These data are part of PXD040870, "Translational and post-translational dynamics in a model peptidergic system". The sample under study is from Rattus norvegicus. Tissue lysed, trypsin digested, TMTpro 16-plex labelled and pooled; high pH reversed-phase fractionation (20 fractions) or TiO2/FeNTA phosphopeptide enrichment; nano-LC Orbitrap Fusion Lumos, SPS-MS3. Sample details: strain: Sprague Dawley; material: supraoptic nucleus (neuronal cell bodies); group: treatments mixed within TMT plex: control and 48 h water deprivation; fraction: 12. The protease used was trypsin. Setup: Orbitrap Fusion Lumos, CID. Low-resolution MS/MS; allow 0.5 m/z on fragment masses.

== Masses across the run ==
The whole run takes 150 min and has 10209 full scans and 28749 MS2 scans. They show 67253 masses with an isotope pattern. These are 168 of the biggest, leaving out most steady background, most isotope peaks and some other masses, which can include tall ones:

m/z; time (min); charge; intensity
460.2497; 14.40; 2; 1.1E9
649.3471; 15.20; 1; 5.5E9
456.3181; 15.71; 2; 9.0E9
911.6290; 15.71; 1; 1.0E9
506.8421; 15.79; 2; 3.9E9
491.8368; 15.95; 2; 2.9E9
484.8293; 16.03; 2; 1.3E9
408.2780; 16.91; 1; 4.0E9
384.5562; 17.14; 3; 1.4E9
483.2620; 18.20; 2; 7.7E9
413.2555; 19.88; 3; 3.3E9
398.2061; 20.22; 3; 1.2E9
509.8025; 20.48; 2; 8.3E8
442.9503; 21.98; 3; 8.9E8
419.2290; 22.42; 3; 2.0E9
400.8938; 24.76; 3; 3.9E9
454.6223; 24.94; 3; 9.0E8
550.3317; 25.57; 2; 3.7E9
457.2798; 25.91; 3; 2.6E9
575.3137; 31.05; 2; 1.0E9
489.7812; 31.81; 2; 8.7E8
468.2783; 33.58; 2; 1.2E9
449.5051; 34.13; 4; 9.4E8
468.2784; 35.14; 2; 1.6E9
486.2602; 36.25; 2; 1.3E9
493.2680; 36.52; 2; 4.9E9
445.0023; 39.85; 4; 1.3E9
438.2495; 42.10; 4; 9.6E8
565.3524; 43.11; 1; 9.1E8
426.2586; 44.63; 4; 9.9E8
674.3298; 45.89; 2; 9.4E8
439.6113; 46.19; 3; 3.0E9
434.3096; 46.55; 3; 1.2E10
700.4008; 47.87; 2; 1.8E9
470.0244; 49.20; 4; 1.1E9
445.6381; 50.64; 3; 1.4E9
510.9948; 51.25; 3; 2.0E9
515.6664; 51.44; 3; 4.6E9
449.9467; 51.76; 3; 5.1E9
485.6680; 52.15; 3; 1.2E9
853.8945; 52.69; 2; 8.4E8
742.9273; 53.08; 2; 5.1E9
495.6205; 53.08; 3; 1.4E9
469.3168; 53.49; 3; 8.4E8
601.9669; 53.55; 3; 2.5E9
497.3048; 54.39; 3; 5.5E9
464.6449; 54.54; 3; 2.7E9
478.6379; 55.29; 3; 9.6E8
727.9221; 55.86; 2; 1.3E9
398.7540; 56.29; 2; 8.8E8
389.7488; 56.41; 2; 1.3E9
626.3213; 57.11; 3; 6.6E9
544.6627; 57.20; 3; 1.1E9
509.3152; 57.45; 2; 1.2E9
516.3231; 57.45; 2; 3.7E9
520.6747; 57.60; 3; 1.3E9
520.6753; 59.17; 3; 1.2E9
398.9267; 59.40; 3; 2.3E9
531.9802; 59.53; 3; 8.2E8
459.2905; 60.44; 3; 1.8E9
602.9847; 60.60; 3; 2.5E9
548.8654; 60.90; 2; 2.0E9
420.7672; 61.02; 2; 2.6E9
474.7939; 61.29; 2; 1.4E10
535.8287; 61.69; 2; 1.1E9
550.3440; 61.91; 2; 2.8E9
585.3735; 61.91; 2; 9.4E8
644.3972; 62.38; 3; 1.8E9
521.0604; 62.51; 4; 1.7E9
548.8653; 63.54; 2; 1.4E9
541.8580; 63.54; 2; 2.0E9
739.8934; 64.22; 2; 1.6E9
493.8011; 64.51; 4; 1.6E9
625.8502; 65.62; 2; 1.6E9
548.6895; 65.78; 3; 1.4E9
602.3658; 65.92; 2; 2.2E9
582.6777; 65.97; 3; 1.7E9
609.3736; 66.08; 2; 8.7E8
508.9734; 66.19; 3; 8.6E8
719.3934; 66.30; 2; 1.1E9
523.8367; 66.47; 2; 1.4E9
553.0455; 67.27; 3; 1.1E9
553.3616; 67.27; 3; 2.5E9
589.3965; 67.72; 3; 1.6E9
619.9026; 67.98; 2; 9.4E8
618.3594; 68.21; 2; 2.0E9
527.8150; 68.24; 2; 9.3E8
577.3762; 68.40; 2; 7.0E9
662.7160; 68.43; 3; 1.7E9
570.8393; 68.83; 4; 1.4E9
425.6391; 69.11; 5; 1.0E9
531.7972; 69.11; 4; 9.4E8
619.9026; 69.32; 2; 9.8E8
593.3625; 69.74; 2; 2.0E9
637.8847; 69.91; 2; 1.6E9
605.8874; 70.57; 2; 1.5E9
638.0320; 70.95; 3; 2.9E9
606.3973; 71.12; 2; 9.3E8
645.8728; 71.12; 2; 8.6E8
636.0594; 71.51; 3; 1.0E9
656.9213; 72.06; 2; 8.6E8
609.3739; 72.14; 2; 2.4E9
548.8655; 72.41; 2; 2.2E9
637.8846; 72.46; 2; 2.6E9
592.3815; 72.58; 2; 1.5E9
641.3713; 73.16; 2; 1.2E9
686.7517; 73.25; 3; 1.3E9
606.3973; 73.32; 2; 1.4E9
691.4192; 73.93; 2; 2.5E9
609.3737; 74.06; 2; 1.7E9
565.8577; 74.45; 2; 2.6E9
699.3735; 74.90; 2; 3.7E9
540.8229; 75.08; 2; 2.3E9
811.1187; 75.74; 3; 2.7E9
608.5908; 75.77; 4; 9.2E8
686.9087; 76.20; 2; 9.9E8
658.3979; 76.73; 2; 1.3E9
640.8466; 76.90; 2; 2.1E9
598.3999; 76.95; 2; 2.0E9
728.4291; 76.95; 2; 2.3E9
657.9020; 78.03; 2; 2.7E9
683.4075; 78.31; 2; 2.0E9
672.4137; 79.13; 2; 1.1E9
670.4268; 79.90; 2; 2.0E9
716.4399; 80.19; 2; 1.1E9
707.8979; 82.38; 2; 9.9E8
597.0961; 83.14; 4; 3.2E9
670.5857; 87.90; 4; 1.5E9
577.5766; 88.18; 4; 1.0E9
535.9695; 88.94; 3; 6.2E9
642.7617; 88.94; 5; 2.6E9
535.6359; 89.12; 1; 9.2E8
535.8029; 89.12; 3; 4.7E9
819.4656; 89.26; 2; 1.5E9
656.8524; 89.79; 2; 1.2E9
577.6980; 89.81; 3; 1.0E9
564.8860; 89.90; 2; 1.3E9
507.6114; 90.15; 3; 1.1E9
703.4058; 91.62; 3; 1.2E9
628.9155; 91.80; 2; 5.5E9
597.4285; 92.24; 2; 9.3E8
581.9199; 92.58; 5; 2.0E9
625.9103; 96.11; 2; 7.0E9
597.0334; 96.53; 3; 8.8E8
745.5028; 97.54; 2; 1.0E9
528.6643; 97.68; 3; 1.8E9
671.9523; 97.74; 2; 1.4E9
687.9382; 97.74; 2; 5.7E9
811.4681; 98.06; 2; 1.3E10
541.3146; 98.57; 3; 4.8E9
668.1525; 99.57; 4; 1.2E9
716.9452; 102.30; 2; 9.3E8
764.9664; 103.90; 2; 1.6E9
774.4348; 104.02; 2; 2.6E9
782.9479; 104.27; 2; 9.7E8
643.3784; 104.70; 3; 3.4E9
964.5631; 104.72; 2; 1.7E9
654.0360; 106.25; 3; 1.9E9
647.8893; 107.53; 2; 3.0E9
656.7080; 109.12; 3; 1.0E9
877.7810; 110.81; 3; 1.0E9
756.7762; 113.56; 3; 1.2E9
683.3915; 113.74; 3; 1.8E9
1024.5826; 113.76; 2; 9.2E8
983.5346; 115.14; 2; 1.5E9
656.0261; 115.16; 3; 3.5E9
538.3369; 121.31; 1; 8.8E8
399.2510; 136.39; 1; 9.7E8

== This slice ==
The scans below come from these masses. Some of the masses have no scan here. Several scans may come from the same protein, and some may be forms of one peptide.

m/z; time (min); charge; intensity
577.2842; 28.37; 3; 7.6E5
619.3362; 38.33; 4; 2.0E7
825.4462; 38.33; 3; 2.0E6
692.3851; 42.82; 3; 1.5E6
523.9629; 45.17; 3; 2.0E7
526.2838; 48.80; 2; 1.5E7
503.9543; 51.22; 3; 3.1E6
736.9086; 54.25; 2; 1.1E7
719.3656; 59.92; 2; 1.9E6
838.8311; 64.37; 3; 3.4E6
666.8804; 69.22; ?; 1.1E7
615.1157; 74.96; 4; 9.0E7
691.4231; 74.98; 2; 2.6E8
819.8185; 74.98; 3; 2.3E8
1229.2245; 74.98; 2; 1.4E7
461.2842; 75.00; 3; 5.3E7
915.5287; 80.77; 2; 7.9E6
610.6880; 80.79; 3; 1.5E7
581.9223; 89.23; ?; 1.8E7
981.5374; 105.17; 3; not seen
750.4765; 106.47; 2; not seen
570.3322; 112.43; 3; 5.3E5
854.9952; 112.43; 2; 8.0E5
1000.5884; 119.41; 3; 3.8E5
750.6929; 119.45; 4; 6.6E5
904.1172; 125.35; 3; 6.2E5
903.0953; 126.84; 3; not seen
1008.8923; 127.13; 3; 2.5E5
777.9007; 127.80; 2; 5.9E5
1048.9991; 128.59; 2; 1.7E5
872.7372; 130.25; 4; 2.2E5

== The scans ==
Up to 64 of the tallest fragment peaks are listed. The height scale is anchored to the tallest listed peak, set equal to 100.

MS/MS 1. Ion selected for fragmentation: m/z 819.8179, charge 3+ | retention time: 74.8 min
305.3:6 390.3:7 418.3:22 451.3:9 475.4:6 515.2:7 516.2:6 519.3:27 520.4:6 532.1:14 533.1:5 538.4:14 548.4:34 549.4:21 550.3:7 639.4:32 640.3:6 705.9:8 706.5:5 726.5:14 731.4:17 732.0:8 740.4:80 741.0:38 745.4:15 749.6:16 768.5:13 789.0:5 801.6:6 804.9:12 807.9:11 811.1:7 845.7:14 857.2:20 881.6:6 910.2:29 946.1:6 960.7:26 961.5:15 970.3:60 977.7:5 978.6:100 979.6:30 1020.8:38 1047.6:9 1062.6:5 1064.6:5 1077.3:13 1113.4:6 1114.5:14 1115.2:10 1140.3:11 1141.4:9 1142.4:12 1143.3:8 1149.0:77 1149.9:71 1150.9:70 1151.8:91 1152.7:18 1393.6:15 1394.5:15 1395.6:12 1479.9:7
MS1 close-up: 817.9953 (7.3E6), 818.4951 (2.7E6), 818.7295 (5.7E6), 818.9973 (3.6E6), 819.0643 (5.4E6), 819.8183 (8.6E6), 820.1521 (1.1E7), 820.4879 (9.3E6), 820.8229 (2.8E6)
Rank 1: [TMTpro]-LTPESQSK[TMTpro]PLETSK[TMTpro] (99%)
Source protein: Synaptojanin-1 (Synj1, Q62910)
Identified fragments: 978.6: y6 | 740.4: b8^2 | 970.3: y12^2 | 1020.8: y13^2 | 639.4: y3 | 979.6: y6 13C | 910.2: b11^2 | 519.3: b2 | 418.3: b1 | 857.2: y10^2 | 731.4: b8-18^2 | 749.6: y8^2 | 745.4: b4 | 538.4: y2 | 845.7: b10^2 | 768.5: y4 | 451.3: y1 | 1047.6: b7 | 705.9: y7^2 | 515.2: b7-18^2 | 1479.9: b8 | 390.3: a1 | 640.3: y3 13C | 881.6: y5 | 789.0: b9^2

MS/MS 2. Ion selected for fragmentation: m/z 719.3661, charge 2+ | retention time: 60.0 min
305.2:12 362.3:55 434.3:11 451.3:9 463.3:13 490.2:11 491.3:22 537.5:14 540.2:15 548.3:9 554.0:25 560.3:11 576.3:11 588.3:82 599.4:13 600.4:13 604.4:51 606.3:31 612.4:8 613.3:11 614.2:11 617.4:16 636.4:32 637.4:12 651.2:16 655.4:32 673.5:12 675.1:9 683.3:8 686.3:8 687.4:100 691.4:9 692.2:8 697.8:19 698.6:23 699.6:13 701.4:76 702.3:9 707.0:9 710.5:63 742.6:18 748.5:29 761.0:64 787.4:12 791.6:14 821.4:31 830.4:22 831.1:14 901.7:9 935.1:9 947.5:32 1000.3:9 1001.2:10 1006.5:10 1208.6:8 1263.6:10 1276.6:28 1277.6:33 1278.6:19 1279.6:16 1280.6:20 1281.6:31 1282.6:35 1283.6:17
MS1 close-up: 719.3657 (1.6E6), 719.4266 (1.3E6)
Rank 1: [TMTpro]-WC[Carbamidomethyl]AVGQQER (99%)
Source protein: Inhibitor of carbonic anhydrase (Inhca, A0ABK0LXQ3)
Identified fragments: 710.5: p-18^2 | 947.5: y8 | 821.4: b4 | 491.3: b1 | 617.4: y5 | 651.2: b2 | 599.4: y5-18 | 463.3: a1 | 787.4: y7 | 560.3: y4 | 1263.6: b8 | 1006.5: b6

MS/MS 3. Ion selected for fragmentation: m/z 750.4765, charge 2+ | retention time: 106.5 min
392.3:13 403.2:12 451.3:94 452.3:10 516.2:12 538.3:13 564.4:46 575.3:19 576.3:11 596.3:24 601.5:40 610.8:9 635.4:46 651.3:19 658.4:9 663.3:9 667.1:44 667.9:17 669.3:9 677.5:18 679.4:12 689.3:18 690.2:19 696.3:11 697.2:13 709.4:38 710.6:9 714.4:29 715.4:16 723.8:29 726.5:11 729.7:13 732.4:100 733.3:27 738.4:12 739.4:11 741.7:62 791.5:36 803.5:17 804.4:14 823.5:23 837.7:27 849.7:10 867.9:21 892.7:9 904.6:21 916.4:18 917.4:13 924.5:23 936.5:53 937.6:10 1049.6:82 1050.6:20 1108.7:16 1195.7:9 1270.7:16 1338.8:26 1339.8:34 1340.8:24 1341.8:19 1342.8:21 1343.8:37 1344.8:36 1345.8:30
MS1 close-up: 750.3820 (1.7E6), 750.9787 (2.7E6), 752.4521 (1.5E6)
Rank 1: [TMTpro]-SGFLNLIK[TMTpro] (99%)
Source protein: Capping protein regulator and myosin 1 linker 1 (Carmil1, A0A8I6A2B1)
Identified fragments: 451.3: y1 | 1049.6: b7 | 741.7: p-18^2 | 936.5: b6 | 564.4: y2 | 709.4: b4 | 791.5: y4 | 596.3: b3 | 823.5: b5 | 904.6: y5 | 1050.6: b7 13C | 677.5: y3 | 1108.7: y7 | 392.3: b1 | 937.6: b6 13C | 452.3: y1 13C | 710.6: b4 13C

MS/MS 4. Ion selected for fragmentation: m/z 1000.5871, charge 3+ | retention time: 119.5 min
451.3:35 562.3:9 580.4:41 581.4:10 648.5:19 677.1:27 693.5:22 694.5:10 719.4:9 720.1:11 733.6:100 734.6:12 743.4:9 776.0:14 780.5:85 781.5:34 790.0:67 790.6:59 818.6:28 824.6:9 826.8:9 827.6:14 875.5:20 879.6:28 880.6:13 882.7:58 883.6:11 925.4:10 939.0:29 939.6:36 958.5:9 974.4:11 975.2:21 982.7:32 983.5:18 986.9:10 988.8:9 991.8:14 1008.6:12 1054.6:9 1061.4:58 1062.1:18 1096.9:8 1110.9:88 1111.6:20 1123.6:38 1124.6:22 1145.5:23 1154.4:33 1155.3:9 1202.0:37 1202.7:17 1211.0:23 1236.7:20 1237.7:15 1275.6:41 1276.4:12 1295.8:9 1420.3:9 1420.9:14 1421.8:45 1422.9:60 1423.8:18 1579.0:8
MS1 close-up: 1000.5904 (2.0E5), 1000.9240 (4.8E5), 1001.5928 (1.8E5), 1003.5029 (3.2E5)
Rank 1: [TMTpro]-SK[TMTpro]TELQGLIGQLDEVSLEK[TMTpro] (99%)
Source protein: BAG family molecular chaperone regulator 5 (Bag5, Q5QJC9)
Identified fragments: 733.6: b8^2 | 1110.9: b15^2 | 780.5: y4 | 790.0: b9^2 | 882.7: b11^2 | 1061.4: b14^2 | 1421.8: y10 | 580.4: y2 | 1275.6: b18^2 | 1123.6: y7 | 451.3: y1 | 781.5: y4 13C | 1154.4: b16^2 | 939.0: b12^2 | 818.6: b10^2 | 879.6: y5 | 677.1: b7^2 | 1211.0: b17^2 | 693.5: y3 | 1124.6: y7 13C | 1236.7: y8 | 648.5: b6^2 | 1237.7: y8 13C | 880.6: y5 13C | 1008.6: y6 | 581.4: y2 13C | 694.5: y3 13C | 1054.6: b4 | 562.3: y7^2 or y2-18 | 1295.8: b6 | 824.6: y12^2 or b2 | 1579.0: b9

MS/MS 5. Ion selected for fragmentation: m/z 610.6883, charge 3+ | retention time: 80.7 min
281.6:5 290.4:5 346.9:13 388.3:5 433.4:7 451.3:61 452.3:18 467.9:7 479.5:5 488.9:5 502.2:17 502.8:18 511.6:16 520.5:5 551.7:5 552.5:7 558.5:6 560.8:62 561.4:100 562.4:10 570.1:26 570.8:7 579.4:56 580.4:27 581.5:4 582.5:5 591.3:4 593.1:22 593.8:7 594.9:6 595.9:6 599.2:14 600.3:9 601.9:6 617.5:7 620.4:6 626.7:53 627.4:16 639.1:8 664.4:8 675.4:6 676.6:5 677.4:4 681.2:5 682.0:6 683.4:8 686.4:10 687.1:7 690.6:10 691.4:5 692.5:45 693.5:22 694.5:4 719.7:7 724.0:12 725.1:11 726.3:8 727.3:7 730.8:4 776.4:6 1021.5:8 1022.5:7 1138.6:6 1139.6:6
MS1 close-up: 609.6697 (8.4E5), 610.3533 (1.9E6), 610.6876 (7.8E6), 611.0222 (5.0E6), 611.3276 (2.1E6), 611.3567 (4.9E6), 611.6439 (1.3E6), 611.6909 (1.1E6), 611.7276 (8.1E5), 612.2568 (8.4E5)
Rank 1: [TMTpro]-SLDTGSSSVLQK[TMTpro] (90%)
Source protein: Swi5-dependent recombination DNA repair protein 1 homolog (Sfr1, Q6TXG9)
Identified fragments: 561.4: y2-18 | 560.8: b9-18^2 | 451.3: y1 | 579.4: y2 | 626.7: b10^2 | 692.5: y3 | 580.4: y2 13C | 570.1: b9^2 | 693.5: y3 13C | 452.3: y1 13C | 511.6: b8-18^2 | 346.9: y3^2 | 562.4: y2-18 13C | 690.6: b11^2 | 1021.5: b8-18 | 1138.6: b9 | 675.4: y3-17 | 620.4: b3 | 520.5: b8^2

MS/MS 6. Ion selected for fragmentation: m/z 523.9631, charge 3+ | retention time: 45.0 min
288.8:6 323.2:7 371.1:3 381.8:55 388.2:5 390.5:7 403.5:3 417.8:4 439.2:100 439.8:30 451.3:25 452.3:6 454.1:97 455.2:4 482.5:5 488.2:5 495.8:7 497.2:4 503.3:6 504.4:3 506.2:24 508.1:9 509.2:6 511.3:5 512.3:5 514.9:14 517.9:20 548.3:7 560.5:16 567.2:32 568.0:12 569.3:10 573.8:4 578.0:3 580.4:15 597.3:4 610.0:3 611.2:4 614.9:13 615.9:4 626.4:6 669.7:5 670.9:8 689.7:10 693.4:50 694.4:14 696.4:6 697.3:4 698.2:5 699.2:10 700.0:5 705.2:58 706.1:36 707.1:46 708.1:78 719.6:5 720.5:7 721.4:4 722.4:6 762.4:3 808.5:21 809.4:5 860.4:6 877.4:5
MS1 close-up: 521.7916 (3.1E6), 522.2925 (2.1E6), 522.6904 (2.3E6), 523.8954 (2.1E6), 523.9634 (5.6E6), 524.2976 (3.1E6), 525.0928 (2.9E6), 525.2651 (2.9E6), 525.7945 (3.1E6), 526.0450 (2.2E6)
Rank 1: [TMTpro]-RDADDLEK[TMTpro] (99%)
Source protein: Spectrin alpha chain, erythrocytic 1 (Spta1, D4A678)
Identified fragments: 439.2: b5^2 | 381.8: b4^2 | 693.4: y3 | 451.3: y1 | 808.5: y4 | 560.5: b7^2 | 580.4: y2 | 694.4: y3 13C | 548.3: a2 | 452.3: y1 13C | 809.4: y4 13C | 877.4: b5 | 762.4: b4

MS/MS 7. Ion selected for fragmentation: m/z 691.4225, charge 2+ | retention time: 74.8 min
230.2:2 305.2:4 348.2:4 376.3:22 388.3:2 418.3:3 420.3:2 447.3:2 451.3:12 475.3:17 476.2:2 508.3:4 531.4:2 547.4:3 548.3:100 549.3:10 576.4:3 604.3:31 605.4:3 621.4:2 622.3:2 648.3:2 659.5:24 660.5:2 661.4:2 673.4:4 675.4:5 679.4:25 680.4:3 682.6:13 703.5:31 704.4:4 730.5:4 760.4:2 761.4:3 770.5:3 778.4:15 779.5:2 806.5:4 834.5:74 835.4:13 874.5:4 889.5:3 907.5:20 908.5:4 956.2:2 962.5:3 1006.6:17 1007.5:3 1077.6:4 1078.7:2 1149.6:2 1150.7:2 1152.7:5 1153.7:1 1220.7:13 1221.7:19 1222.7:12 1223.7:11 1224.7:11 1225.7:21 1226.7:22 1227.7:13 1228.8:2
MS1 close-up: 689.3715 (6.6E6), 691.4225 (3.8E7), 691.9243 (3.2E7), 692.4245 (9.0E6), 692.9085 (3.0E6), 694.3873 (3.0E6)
Rank 1: [TMTpro]-AVEVMPK[TMTpro] (99%)
Source protein: Gelsolin (Gsn, Q68FP1)
Identified fragments: 548.3: y2 | 834.5: b5 | 604.3: b3 | 703.5: b4 | 679.4: y3 | 376.3: b1 | 907.5: y5 | 1006.6: y6 | 475.3: b2 | 778.4: y4 | 682.6: p-18^2 | 835.4: b5 13C | 451.3: y1 | 549.3: y2 13C | 675.4: a4 | 704.4: b4 13C | 806.5: a5 | 348.2: a1 | 908.5: y5 13C | 889.5: y5-18 | 1007.5: y6 13C | 605.4: b3 13C | 761.4: y4-17 | 576.4: a3 | 680.4: y3 13C | 447.3: a2 | 661.4: y3-18 | 779.5: y4 13C | 531.4: y2-17 | 476.2: b2 13C

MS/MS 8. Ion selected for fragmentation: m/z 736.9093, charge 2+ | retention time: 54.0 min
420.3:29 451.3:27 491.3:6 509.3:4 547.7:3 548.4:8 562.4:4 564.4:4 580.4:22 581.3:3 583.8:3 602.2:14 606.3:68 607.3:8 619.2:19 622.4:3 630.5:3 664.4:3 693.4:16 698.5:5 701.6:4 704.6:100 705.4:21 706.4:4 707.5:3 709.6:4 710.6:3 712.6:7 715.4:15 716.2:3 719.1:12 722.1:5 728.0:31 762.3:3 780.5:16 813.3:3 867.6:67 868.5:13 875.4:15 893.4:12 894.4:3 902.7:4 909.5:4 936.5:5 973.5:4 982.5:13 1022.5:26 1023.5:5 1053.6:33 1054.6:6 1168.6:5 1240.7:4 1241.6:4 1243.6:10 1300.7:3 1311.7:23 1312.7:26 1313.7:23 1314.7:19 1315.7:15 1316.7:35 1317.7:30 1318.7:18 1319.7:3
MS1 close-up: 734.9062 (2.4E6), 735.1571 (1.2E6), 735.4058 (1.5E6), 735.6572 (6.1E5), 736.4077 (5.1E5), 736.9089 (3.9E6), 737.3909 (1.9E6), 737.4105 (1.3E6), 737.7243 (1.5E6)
Rank 1: [TMTpro]-DADSSIEK[TMTpro] (99%)
Source protein: Protachykinin-1 (Tac1, P06767)
Identified fragments: 606.3: b3 | 867.6: y5 | 1053.6: y7 | 728.0: p-18^2 | 420.3: b1 | 451.3: y1 | 1022.5: b7 | 580.4: y2 | 780.5: y4 | 693.4: b4 or y3 | 875.4: b6-18 | 868.5: y5 13C | 982.5: y6 | 893.4: b6 | 607.3: b3 13C | 491.3: b2 | 1054.6: y7 13C | 1023.5: b7 13C | 562.4: y2-18 | 581.3: y2 13C | 762.3: b5-18 | 894.4: b6 13C

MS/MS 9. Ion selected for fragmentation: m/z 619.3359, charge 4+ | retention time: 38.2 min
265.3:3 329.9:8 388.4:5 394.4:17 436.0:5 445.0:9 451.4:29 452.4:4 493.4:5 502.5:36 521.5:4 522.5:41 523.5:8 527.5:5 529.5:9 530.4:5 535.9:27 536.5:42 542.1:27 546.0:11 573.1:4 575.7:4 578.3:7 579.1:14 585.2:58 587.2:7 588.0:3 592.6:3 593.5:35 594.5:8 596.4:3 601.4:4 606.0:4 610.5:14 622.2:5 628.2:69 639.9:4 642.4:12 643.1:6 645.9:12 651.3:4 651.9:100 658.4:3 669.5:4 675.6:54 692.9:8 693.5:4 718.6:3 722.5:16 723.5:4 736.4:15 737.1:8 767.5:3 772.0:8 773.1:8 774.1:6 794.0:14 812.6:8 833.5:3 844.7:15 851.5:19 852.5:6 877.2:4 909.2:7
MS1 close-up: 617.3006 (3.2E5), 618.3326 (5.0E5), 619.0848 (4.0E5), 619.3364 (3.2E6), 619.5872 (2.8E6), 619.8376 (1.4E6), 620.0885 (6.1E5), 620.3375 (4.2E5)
Rank 1: [TMTpro]-SHEETDSTK[TMTpro]EEAAK[TMTpro] (99%)
Source protein: Secretogranin-3 (Scg3, P47868)
Identified fragments: 651.9: b12^3 | 628.2: b11^3 | 585.2: b10^3 | 675.6: b13^3 | 522.5: y2 | 502.5: b6^2 | 593.5: y3 | 451.4: y1 | 542.1: b9^3 | 851.5: y5 | 394.4: b4^2 | 722.5: y4 | 736.4: y8^2 | 844.7: y10^2 | 794.0: y9^2 | 642.4: y6^2 | 546.0: b7^2 | 529.5: b2 | 445.0: b5^2 | 692.9: y7^2 | 329.9: b3^2 | 812.6: b9^2 | 523.5: y2 13C | 594.5: y3 13C | 909.2: y11^2 | 852.5: y5 13C | 723.5: y4 13C | 452.4: y1 13C | 596.4: b8^2 | 658.4: b3

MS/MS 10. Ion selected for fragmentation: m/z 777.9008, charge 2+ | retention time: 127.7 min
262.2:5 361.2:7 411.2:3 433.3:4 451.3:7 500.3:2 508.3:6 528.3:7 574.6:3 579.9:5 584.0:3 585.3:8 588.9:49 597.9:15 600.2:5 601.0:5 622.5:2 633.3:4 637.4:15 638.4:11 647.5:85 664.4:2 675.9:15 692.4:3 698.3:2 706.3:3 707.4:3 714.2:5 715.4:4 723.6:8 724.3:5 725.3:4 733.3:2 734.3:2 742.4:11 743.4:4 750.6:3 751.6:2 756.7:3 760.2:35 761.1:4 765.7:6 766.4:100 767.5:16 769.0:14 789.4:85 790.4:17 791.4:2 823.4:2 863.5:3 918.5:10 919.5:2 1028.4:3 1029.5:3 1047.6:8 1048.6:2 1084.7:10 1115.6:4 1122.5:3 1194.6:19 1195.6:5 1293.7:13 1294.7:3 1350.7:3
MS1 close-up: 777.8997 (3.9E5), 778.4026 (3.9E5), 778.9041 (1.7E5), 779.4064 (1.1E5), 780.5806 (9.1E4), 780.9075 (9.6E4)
Rank 1: [TMTpro]-QGFEPPSFVGW (99%)
Source protein: Gelsolin (Gsn, Q68FP1)
Identified fragments: 766.4: b4 | 789.4: y7 | 1194.6: b8 | 790.4: y7 13C | 767.5: b4 13C | 637.4: b3 | 769.0: p-18^2 | 1293.7: b9 | 918.5: y8 | 1047.6: b7 | 361.2: y3 | 508.3: y4 | 1195.6: b8 13C | 262.2: y2 | 433.3: b1 | 1350.7: b10 | 1122.5: y10 | 863.5: b5 | 1294.7: b9 13C | 692.4: y6 | 919.5: y8 13C | 1048.6: b7 13C

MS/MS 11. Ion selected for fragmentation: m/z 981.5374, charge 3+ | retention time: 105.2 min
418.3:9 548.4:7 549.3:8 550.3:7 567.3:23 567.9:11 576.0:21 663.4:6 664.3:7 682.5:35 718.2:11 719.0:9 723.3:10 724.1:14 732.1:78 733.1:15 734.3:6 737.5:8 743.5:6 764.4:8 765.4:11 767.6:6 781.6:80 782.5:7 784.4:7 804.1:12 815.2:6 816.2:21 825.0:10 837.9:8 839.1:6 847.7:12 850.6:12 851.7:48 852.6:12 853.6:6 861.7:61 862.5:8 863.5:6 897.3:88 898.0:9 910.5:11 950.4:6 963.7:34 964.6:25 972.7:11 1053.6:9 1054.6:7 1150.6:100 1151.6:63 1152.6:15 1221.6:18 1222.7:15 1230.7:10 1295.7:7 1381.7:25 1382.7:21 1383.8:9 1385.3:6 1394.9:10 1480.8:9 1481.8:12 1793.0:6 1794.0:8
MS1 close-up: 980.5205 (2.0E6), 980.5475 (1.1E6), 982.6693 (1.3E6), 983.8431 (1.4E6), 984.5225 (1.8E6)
Rank 1: [TMTpro]-K[TMTpro]LPADTEVVC[Carbamidomethyl]APPTAYIDFAR (99%)
Source protein: Triosephosphate isomerase (Tpi1, P48500)
Identified fragments: 1150.6: y10 | 897.3: b11^2 | 781.6: b9^2 | 732.1: b8^2 | 1151.6: y10 13C | 861.7: b10^2 | 682.5: b7^2 or y12-18^2 | 1381.7: y12 | 576.0: y10^2 | 1382.7: y12 13C | 1221.6: y11 | 1222.7: y11 13C | 850.6: b2 | 1053.6: y9 | 1480.8: y13 | 737.5: b1 | 1794.0: b11 13C | 1054.6: y9 13C | 784.4: y6 | 1793.0: b11

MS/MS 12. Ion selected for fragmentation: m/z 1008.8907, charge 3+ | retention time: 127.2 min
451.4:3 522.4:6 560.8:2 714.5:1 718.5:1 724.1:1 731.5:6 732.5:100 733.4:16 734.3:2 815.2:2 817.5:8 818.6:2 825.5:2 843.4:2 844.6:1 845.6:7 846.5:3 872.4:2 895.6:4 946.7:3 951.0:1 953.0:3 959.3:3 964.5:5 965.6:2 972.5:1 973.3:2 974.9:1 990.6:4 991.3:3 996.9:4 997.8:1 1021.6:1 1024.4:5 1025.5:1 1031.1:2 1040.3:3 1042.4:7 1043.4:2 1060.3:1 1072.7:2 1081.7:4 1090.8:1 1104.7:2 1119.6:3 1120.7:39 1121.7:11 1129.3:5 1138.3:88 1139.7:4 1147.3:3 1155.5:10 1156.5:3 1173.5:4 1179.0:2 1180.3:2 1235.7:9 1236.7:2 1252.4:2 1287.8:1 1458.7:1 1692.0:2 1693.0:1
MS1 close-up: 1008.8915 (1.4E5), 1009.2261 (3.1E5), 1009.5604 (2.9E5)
Rank 1: [TMTpro]-AIQTVFGVDPDMIQDGSTIPIAK[TMTpro] (99%)
Source protein: Beta-Ala-His dipeptidase (Cndp1, Q66HG3)
Identified fragments: 732.5: y4 | 1138.3: b19-18^2 | 1120.7: b8 | 733.4: y4 13C | 1121.7: b8 13C | 1235.7: b9 | 817.5: b5 | 845.6: y5 | 522.4: y2 | 964.5: b6 | 1081.7: b18-18^2 | 895.6: y14^2 | 451.4: y1 | 953.0: y15^2 | 1040.3: b17^2 | 1147.3: b19^2 | 946.7: y6 | 965.6: b6 13C | 1072.7: y8-18 | 1692.0: b13 | 818.6: b5 13C | 1236.7: b9 13C | 1021.6: b7

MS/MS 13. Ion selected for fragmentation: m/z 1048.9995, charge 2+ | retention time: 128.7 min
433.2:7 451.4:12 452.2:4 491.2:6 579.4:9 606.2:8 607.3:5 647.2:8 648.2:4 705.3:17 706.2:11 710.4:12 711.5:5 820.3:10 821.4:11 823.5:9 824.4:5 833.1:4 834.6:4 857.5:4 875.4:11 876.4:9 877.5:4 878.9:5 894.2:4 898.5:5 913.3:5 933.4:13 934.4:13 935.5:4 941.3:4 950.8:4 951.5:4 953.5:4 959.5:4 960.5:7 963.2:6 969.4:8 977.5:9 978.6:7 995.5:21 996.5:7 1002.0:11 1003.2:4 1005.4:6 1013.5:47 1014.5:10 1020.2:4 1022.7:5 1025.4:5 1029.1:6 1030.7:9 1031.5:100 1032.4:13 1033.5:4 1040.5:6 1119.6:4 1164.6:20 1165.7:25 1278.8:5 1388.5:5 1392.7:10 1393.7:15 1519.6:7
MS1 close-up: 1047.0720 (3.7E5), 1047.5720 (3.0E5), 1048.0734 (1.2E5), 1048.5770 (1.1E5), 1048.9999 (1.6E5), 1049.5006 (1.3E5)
Rank 1: [Acetyl]-MEGMDVDLDPELMQK[TMTpro] (99%)
Source protein: Protein ILRUN (Ilrun, A0A8J8XEJ8)
Identified fragments: 1164.6: y7 | 705.3: b6 | 933.4: b8 | 451.4: y1 | 710.4: y3 | 1392.7: y9 | 820.3: b7 | 823.5: y4 | 579.4: y2 | 606.2: b5 | 433.2: y1-18 | 491.2: b4 | 824.4: y4 13C | 711.5: y3 13C | 452.2: y1 13C

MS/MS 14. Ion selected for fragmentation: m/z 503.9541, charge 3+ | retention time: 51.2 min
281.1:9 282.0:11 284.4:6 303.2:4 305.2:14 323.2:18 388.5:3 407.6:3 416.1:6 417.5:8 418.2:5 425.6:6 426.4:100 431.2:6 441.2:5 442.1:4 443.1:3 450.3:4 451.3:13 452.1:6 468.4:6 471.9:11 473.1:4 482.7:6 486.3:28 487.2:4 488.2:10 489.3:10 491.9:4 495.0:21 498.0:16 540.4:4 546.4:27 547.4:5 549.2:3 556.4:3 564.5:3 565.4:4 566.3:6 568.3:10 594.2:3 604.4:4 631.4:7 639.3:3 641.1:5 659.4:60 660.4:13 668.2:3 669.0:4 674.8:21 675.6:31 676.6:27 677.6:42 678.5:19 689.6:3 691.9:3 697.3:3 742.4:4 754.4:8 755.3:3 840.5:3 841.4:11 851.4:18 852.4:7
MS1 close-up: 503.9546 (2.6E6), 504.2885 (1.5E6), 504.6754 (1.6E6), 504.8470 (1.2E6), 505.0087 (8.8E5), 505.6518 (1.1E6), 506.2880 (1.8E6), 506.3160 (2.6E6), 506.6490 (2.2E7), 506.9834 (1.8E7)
Rank 1: [TMTpro]-LAGLPGEHQQR (99%)
Source protein: Sidekick cell adhesion molecule 1 (Sdk1, A0A8I6A427)
Identified fragments: 426.4: y7^2 | 659.4: b4 | 546.4: b3 | 851.4: y7 | 498.0: p-18^3 | 660.4: b4 13C | 471.9: b7^2 | 568.3: y4 | 754.4: y6 | 852.4: y7 13C | 482.7: y8^2 | 431.2: y3 | 418.2: b1 | 547.4: b3 13C | 604.4: b9^2 | 303.2: y2 | 540.4: b8^2 | 755.3: y6 13C | 697.3: y5

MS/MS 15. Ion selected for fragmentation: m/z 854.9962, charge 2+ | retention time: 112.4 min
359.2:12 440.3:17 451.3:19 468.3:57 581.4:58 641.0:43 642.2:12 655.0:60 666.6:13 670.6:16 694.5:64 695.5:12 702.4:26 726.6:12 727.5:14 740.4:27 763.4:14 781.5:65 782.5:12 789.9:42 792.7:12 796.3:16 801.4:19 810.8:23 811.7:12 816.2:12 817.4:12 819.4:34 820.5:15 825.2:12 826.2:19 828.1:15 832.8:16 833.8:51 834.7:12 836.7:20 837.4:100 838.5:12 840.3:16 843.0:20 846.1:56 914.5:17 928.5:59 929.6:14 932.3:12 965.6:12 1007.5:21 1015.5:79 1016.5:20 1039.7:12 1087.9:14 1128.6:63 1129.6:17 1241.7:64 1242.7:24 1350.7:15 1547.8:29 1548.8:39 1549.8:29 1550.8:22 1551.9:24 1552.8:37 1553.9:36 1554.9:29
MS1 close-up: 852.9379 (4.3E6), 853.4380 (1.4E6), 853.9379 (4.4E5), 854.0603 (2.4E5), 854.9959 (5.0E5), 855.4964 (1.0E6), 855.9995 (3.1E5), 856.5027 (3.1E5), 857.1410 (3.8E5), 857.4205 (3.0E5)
Rank 1: [TMTpro]-YLLSPETIEALR (99%)
Source protein: High affinity cGMP-specific 3',5'-cyclic phosphodiesterase 9A (Pde9a, Q8QZV1)
Identified fragments: 1015.5: y9 | 781.5: b4 | 694.5: b3 | 1241.7: y11 | 1128.6: y10 | 928.5: y8 | 581.4: b2 | 468.3: b1 | 846.1: p-18^2 | 702.4: y6 | 1242.7: y11 13C | 1007.5: b6 | 1016.5: y9 13C | 440.3: a1 | 1129.6: y10 13C | 1350.7: b9 | 929.6: y8 13C | 666.6: a3 | 695.5: b3 13C | 359.2: y3 | 782.5: b4 13C

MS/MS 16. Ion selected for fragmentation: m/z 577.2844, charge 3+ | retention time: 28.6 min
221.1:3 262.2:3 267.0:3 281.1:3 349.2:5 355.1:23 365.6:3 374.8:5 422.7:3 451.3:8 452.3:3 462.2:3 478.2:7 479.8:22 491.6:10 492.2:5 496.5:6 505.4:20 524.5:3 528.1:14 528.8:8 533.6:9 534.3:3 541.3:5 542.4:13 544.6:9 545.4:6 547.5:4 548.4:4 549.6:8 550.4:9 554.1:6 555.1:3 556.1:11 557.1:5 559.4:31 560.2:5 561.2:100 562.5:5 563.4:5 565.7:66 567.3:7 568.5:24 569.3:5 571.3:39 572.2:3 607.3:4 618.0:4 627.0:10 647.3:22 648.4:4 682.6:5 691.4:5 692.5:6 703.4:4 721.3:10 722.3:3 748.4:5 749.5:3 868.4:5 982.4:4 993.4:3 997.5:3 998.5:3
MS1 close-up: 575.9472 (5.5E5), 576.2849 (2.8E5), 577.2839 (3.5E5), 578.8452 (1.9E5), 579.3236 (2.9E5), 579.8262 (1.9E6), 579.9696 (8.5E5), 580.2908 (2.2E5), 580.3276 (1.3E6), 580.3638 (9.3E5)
Rank 1: [TMTpro]-TVAATNM[Oxidation]NEESSR (99%)
Source protein: Kinesin family member 13B (Kif13b, A0ABK0LK29)
Identified fragments: 571.3: p-18^3 | 647.3: b4 | 505.4: b2 or b7^2 | 542.4: y9^2 | 627.0: b9^2 | 721.3: y6 | 491.6: y8^2 | 478.2: y4 | 748.4: b5 | 349.2: y3 | 868.4: y7 | 982.4: y8 | 607.3: y5 | 648.4: b4 13C | 722.3: y6 13C | 262.2: y2 | 749.5: b5 13C

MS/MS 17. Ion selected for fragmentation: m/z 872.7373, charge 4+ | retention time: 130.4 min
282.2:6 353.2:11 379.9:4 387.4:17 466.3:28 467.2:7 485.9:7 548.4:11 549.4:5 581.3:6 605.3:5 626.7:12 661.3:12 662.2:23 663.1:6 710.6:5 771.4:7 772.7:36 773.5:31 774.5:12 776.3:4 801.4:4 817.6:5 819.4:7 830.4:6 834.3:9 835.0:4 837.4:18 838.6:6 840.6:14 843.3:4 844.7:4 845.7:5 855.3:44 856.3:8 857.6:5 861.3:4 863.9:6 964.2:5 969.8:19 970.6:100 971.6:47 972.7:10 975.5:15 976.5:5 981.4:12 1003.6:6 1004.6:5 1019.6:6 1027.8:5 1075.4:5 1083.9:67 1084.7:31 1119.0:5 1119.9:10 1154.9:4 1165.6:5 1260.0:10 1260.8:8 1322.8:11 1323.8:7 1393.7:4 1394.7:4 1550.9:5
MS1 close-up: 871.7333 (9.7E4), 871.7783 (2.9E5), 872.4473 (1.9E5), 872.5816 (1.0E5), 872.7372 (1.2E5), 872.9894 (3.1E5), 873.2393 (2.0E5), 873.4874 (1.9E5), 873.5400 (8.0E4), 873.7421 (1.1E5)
Rank 1: [TMTpro]-LQDPLVPIAAPMPPSIPQSN[Deamidated]LETPPLPPPR (70%) / [TMTpro]-LQDPLVPIAAPMPPSIPQ[Deamidated]SNLETPPLPPPR (10%)
Source protein: Synaptojanin-1 (Synj1, Q62910), if the peptide is right
Identified fragments under the best match: 970.6: b6 | 1083.9: y20^2 | 971.6: b6 13C | 772.7: y14^2 | 773.5: y7 | 466.3: y4 | 662.2: b10^2 | 969.8: y18^2 | 387.4: y7^2 | 774.5: y7 13C | 661.3: b3 | 1322.8: b10 | 1260.0: y24^2 | 1323.8: b10 13C | 467.2: y4 13C | 1003.6: y9 | 964.2: b16-18^2 | 1119.0: y21^2 | 1550.9: b12 | 1154.9: y22^2

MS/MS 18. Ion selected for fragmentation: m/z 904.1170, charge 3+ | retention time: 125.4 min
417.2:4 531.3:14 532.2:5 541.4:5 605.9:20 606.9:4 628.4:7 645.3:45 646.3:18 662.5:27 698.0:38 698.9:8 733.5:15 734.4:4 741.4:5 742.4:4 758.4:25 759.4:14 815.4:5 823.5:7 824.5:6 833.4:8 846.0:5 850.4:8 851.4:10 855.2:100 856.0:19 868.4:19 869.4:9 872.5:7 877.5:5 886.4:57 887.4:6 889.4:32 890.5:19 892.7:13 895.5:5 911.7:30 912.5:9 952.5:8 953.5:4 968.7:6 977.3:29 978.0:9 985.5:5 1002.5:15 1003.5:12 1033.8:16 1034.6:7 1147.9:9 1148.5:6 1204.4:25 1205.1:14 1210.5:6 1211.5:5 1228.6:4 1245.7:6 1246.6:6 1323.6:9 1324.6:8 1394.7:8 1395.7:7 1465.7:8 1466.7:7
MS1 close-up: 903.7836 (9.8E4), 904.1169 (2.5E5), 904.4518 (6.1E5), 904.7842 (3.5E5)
Rank 1: [TMTpro]-QQDFEEELAANEIMLNNLER (99%)
Source protein: Spectrin alpha chain, erythrocytic 1 (Spta1, D4A678)
Identified fragments: 855.2: b12^2 | 645.3: y5 | 698.0: b9^2 | 889.4: y7 | 911.7: b13^2 | 977.3: b14^2 | 662.5: b8^2 | 758.4: y6 | 1204.4: b18^2 | 605.9: b7^2 | 890.5: y7 13C | 646.3: y5 13C | 1033.8: b15^2 | 1002.5: y8 | 733.5: b10^2 | 759.4: y6 13C | 531.3: y4 | 1003.5: y8 13C | 1323.6: b8 | 1147.9: b17^2 | 1465.7: b10 | 952.5: b5 | 1394.7: b9 | 1324.6: b8 13C | 872.5: y7-17 | 1466.7: b10 13C | 628.4: y5-17 | 823.5: b4 | 1395.7: b9 13C | 1210.5: b7 | 1245.7: y10 | 741.4: y6-17 | 846.0: b12-18^2 | 815.4: y14^2 | 532.2: y4 13C | 1211.5: b7 13C | 985.5: y8-17 | 1228.6: y10-17 | 417.2: y3 | 953.5: b5 13C

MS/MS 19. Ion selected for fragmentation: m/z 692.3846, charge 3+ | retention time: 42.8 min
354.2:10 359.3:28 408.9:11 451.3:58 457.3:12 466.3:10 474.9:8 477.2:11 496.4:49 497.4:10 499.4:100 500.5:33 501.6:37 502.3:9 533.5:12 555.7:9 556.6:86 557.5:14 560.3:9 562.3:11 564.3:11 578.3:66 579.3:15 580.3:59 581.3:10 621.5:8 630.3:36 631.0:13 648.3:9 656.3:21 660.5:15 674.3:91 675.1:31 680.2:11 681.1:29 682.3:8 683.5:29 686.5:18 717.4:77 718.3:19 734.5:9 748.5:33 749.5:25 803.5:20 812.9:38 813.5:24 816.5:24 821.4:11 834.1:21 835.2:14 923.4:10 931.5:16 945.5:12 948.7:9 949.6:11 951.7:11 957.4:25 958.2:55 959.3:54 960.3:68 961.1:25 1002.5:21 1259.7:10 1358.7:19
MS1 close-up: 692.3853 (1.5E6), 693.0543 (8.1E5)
Rank 1: [TMTpro]-TATPQQAQEVHEK[TMTpro] (99%)
Source protein: Triosephosphate isomerase (Tpi1, P48500)
Identified fragments: 717.4: y3 | 578.3: b3 | 580.3: y2 | 451.3: y1 | 812.9: b12^2 | 501.6: b7^2 | 630.3: b9^2 | 748.5: b11^2 | 359.3: y3^2 | 816.5: y4 | 1002.5: b7 | 803.5: b5 | 718.3: y3 13C | 1358.7: b10 | 686.5: p-18^3 | 931.5: b6 | 579.3: b3 13C | 945.5: y5 | 457.3: b6-18^2 | 477.2: b2 | 408.9: y4^2 | 562.3: y2-18 | 466.3: b6^2 | 1259.7: b9 | 581.3: y2 13C | 560.3: b3-18 | 621.5: b9-18^2

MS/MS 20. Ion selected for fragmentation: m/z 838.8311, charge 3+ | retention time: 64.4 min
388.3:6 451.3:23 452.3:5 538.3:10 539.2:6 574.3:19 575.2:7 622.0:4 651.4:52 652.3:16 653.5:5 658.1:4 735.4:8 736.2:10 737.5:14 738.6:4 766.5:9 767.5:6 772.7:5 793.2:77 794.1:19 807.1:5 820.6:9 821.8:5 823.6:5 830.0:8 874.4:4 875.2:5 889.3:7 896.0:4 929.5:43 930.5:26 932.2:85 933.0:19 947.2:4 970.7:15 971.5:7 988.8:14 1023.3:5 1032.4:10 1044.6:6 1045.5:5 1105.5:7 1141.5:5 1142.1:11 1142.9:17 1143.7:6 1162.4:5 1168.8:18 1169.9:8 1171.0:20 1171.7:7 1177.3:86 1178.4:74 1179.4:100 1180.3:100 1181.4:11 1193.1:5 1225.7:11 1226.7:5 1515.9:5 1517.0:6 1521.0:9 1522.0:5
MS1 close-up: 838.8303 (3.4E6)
Rank 1: [TMTpro]-K[TMTpro]GNK[TMTpro]EDYDLSK[TMTpro] with an M+1 precursor (99%)
Source protein: Secretogranin-3 (Scg3, P47868)
Identified fragments: 932.2: b8^2 | 793.2: b6^2 | 651.4: y3 | 929.5: y5 | 930.5: y5 13C | 451.3: y1 | 574.3: y9^3 | 652.3: y3 13C | 737.5: b1 | 988.8: b9^2 | 538.3: y2 | 1032.4: b10^2 | 766.5: y4 | 735.4: b5^2 | 1044.6: y6 | 452.3: y1 13C | 874.4: b7^2 | 738.6: b1 13C

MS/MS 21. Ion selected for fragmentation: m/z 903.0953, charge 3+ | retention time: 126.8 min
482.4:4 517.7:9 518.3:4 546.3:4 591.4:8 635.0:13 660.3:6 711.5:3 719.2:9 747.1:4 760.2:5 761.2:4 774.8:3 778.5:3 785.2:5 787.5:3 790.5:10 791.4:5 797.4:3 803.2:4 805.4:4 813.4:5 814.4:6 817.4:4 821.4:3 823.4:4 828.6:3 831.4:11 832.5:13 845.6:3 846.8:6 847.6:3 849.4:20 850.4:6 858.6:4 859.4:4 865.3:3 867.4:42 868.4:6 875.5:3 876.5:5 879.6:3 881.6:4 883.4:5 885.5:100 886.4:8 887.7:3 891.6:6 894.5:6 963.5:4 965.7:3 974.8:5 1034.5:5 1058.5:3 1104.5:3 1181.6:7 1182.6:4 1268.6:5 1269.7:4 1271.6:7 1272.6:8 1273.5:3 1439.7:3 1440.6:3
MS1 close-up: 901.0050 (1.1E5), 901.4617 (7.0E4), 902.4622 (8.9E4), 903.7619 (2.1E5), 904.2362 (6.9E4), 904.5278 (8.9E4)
Rank 1: [TMTpro]-GAINMGDAFSPAPAGTQGPPPMMGM (90%)
Source protein: Paraspeckle component 1 (Pspc1, Q4KLH4)
Identified fragments: 635.0: b10^2 | 831.4: b6-17 or b15^2 | 719.2: b12^2 | 517.7: b8^2 | 1271.6: y13 | 1181.6: b9 | 660.3: b4 | 760.2: y7 | 1034.5: b8 | 1268.6: b10 | 817.4: y8 | 1182.6: b9 13C | 963.5: b7 | 518.3: a3 | 1269.7: b10 13C | 546.3: b3 | 1439.7: y15

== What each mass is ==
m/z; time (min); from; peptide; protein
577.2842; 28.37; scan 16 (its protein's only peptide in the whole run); [TMTpro]-TVAATNM[Oxidation]NEESSR; Kif13b (rests on one peptide)
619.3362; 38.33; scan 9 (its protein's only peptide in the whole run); [TMTpro]-SHEETDSTK[TMTpro]EEAAK[TMTpro]; Scg3 (rests on one peptide)
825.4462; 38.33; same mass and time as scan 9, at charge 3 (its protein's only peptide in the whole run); [TMTpro]-SHEETDSTK[TMTpro]EEAAK[TMTpro]; Scg3 (rests on one peptide)
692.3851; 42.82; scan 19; [TMTpro]-TATPQQAQEVHEK[TMTpro]; Tpi1
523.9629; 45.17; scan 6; [TMTpro]-RDADDLEK[TMTpro]; Spta1
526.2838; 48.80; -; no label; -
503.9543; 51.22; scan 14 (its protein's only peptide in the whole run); [TMTpro]-LAGLPGEHQQR; Sdk1 (rests on one peptide)
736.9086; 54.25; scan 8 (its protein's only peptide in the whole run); [TMTpro]-DADSSIEK[TMTpro]; Tac1 (rests on one peptide)
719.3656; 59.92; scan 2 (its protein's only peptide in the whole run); [TMTpro]-WC[Carbamidomethyl]AVGQQER; Inhca (rests on one peptide)
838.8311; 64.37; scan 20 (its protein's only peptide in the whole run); [TMTpro]-K[TMTpro]GNK[TMTpro]EDYDLSK[TMTpro] with an M+1 precursor; Scg3 (rests on one peptide)
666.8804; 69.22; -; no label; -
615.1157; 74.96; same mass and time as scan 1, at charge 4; [TMTpro]-LTPESQSK[TMTpro]PLETSK[TMTpro]; Synj1
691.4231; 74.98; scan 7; [TMTpro]-AVEVMPK[TMTpro]; Gsn
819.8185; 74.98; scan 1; [TMTpro]-LTPESQSK[TMTpro]PLETSK[TMTpro]; Synj1
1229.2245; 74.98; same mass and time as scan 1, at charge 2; [TMTpro]-LTPESQSK[TMTpro]PLETSK[TMTpro]; Synj1
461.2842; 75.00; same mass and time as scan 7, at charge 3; [TMTpro]-AVEVMPK[TMTpro]; Gsn
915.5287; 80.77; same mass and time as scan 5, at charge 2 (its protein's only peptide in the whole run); [TMTpro]-SLDTGSSSVLQK[TMTpro]; Sfr1 (rests on one peptide)
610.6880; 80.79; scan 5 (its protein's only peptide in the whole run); [TMTpro]-SLDTGSSSVLQK[TMTpro]; Sfr1 (rests on one peptide)
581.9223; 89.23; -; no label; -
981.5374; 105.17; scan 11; [TMTpro]-K[TMTpro]LPADTEVVC[Carbamidomethyl]APPTAYIDFAR; Tpi1
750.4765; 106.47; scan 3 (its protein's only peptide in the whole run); [TMTpro]-SGFLNLIK[TMTpro]; Carmil1 (rests on one peptide)
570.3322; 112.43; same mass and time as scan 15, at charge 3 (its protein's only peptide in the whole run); [TMTpro]-YLLSPETIEALR; Pde9a (rests on one peptide)
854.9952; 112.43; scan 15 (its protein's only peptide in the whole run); [TMTpro]-YLLSPETIEALR; Pde9a (rests on one peptide)
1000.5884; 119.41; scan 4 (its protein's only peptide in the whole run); [TMTpro]-SK[TMTpro]TELQGLIGQLDEVSLEK[TMTpro]; Bag5 (rests on one peptide)
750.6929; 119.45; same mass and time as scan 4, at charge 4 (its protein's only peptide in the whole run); [TMTpro]-SK[TMTpro]TELQGLIGQLDEVSLEK[TMTpro]; Bag5 (rests on one peptide)
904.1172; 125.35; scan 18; [TMTpro]-QQDFEEELAANEIMLNNLER; Spta1
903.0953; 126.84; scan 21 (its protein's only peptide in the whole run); [TMTpro]-GAINMGDAFSPAPAGTQGPPPMMGM; Pspc1 (rests on one peptide)
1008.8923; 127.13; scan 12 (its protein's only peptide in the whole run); [TMTpro]-AIQTVFGVDPDMIQDGSTIPIAK[TMTpro]; Cndp1 (rests on one peptide)
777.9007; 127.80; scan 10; [TMTpro]-QGFEPPSFVGW; Gsn
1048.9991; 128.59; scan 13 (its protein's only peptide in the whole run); [Acetyl]-MEGMDVDLDPELMQK[TMTpro]; Ilrun (rests on one peptide)
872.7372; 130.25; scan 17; [TMTpro]-LQDPLVPIAAPMPPSIPQSN[Deamidated]LETPPLPPPR (uncertain); Synj1, if the peptide is right

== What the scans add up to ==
- Scans 6 and 18: 2 peptides of Spectrin alpha chain, erythrocytic 1 (Spta1, D4A678). These scans cover residues 59-66 and 621-640 of its 2415 residues.
- Scans 7 and 10: 2 peptides of Gelsolin (Gsn, Q68FP1). These scans cover residues 576-582 and 747-757 of its 780 residues.
- Scans 9 and 20: 2 peptides of Secretogranin-3 (Scg3, P47868). These scans cover residues 365-378 and 428-438 of its 471 residues.
- Scans 11 and 19: 2 peptides of Triosephosphate isomerase (Tpi1, P48500). These scans cover residues 33-53 and 176-188 of its 249 residues.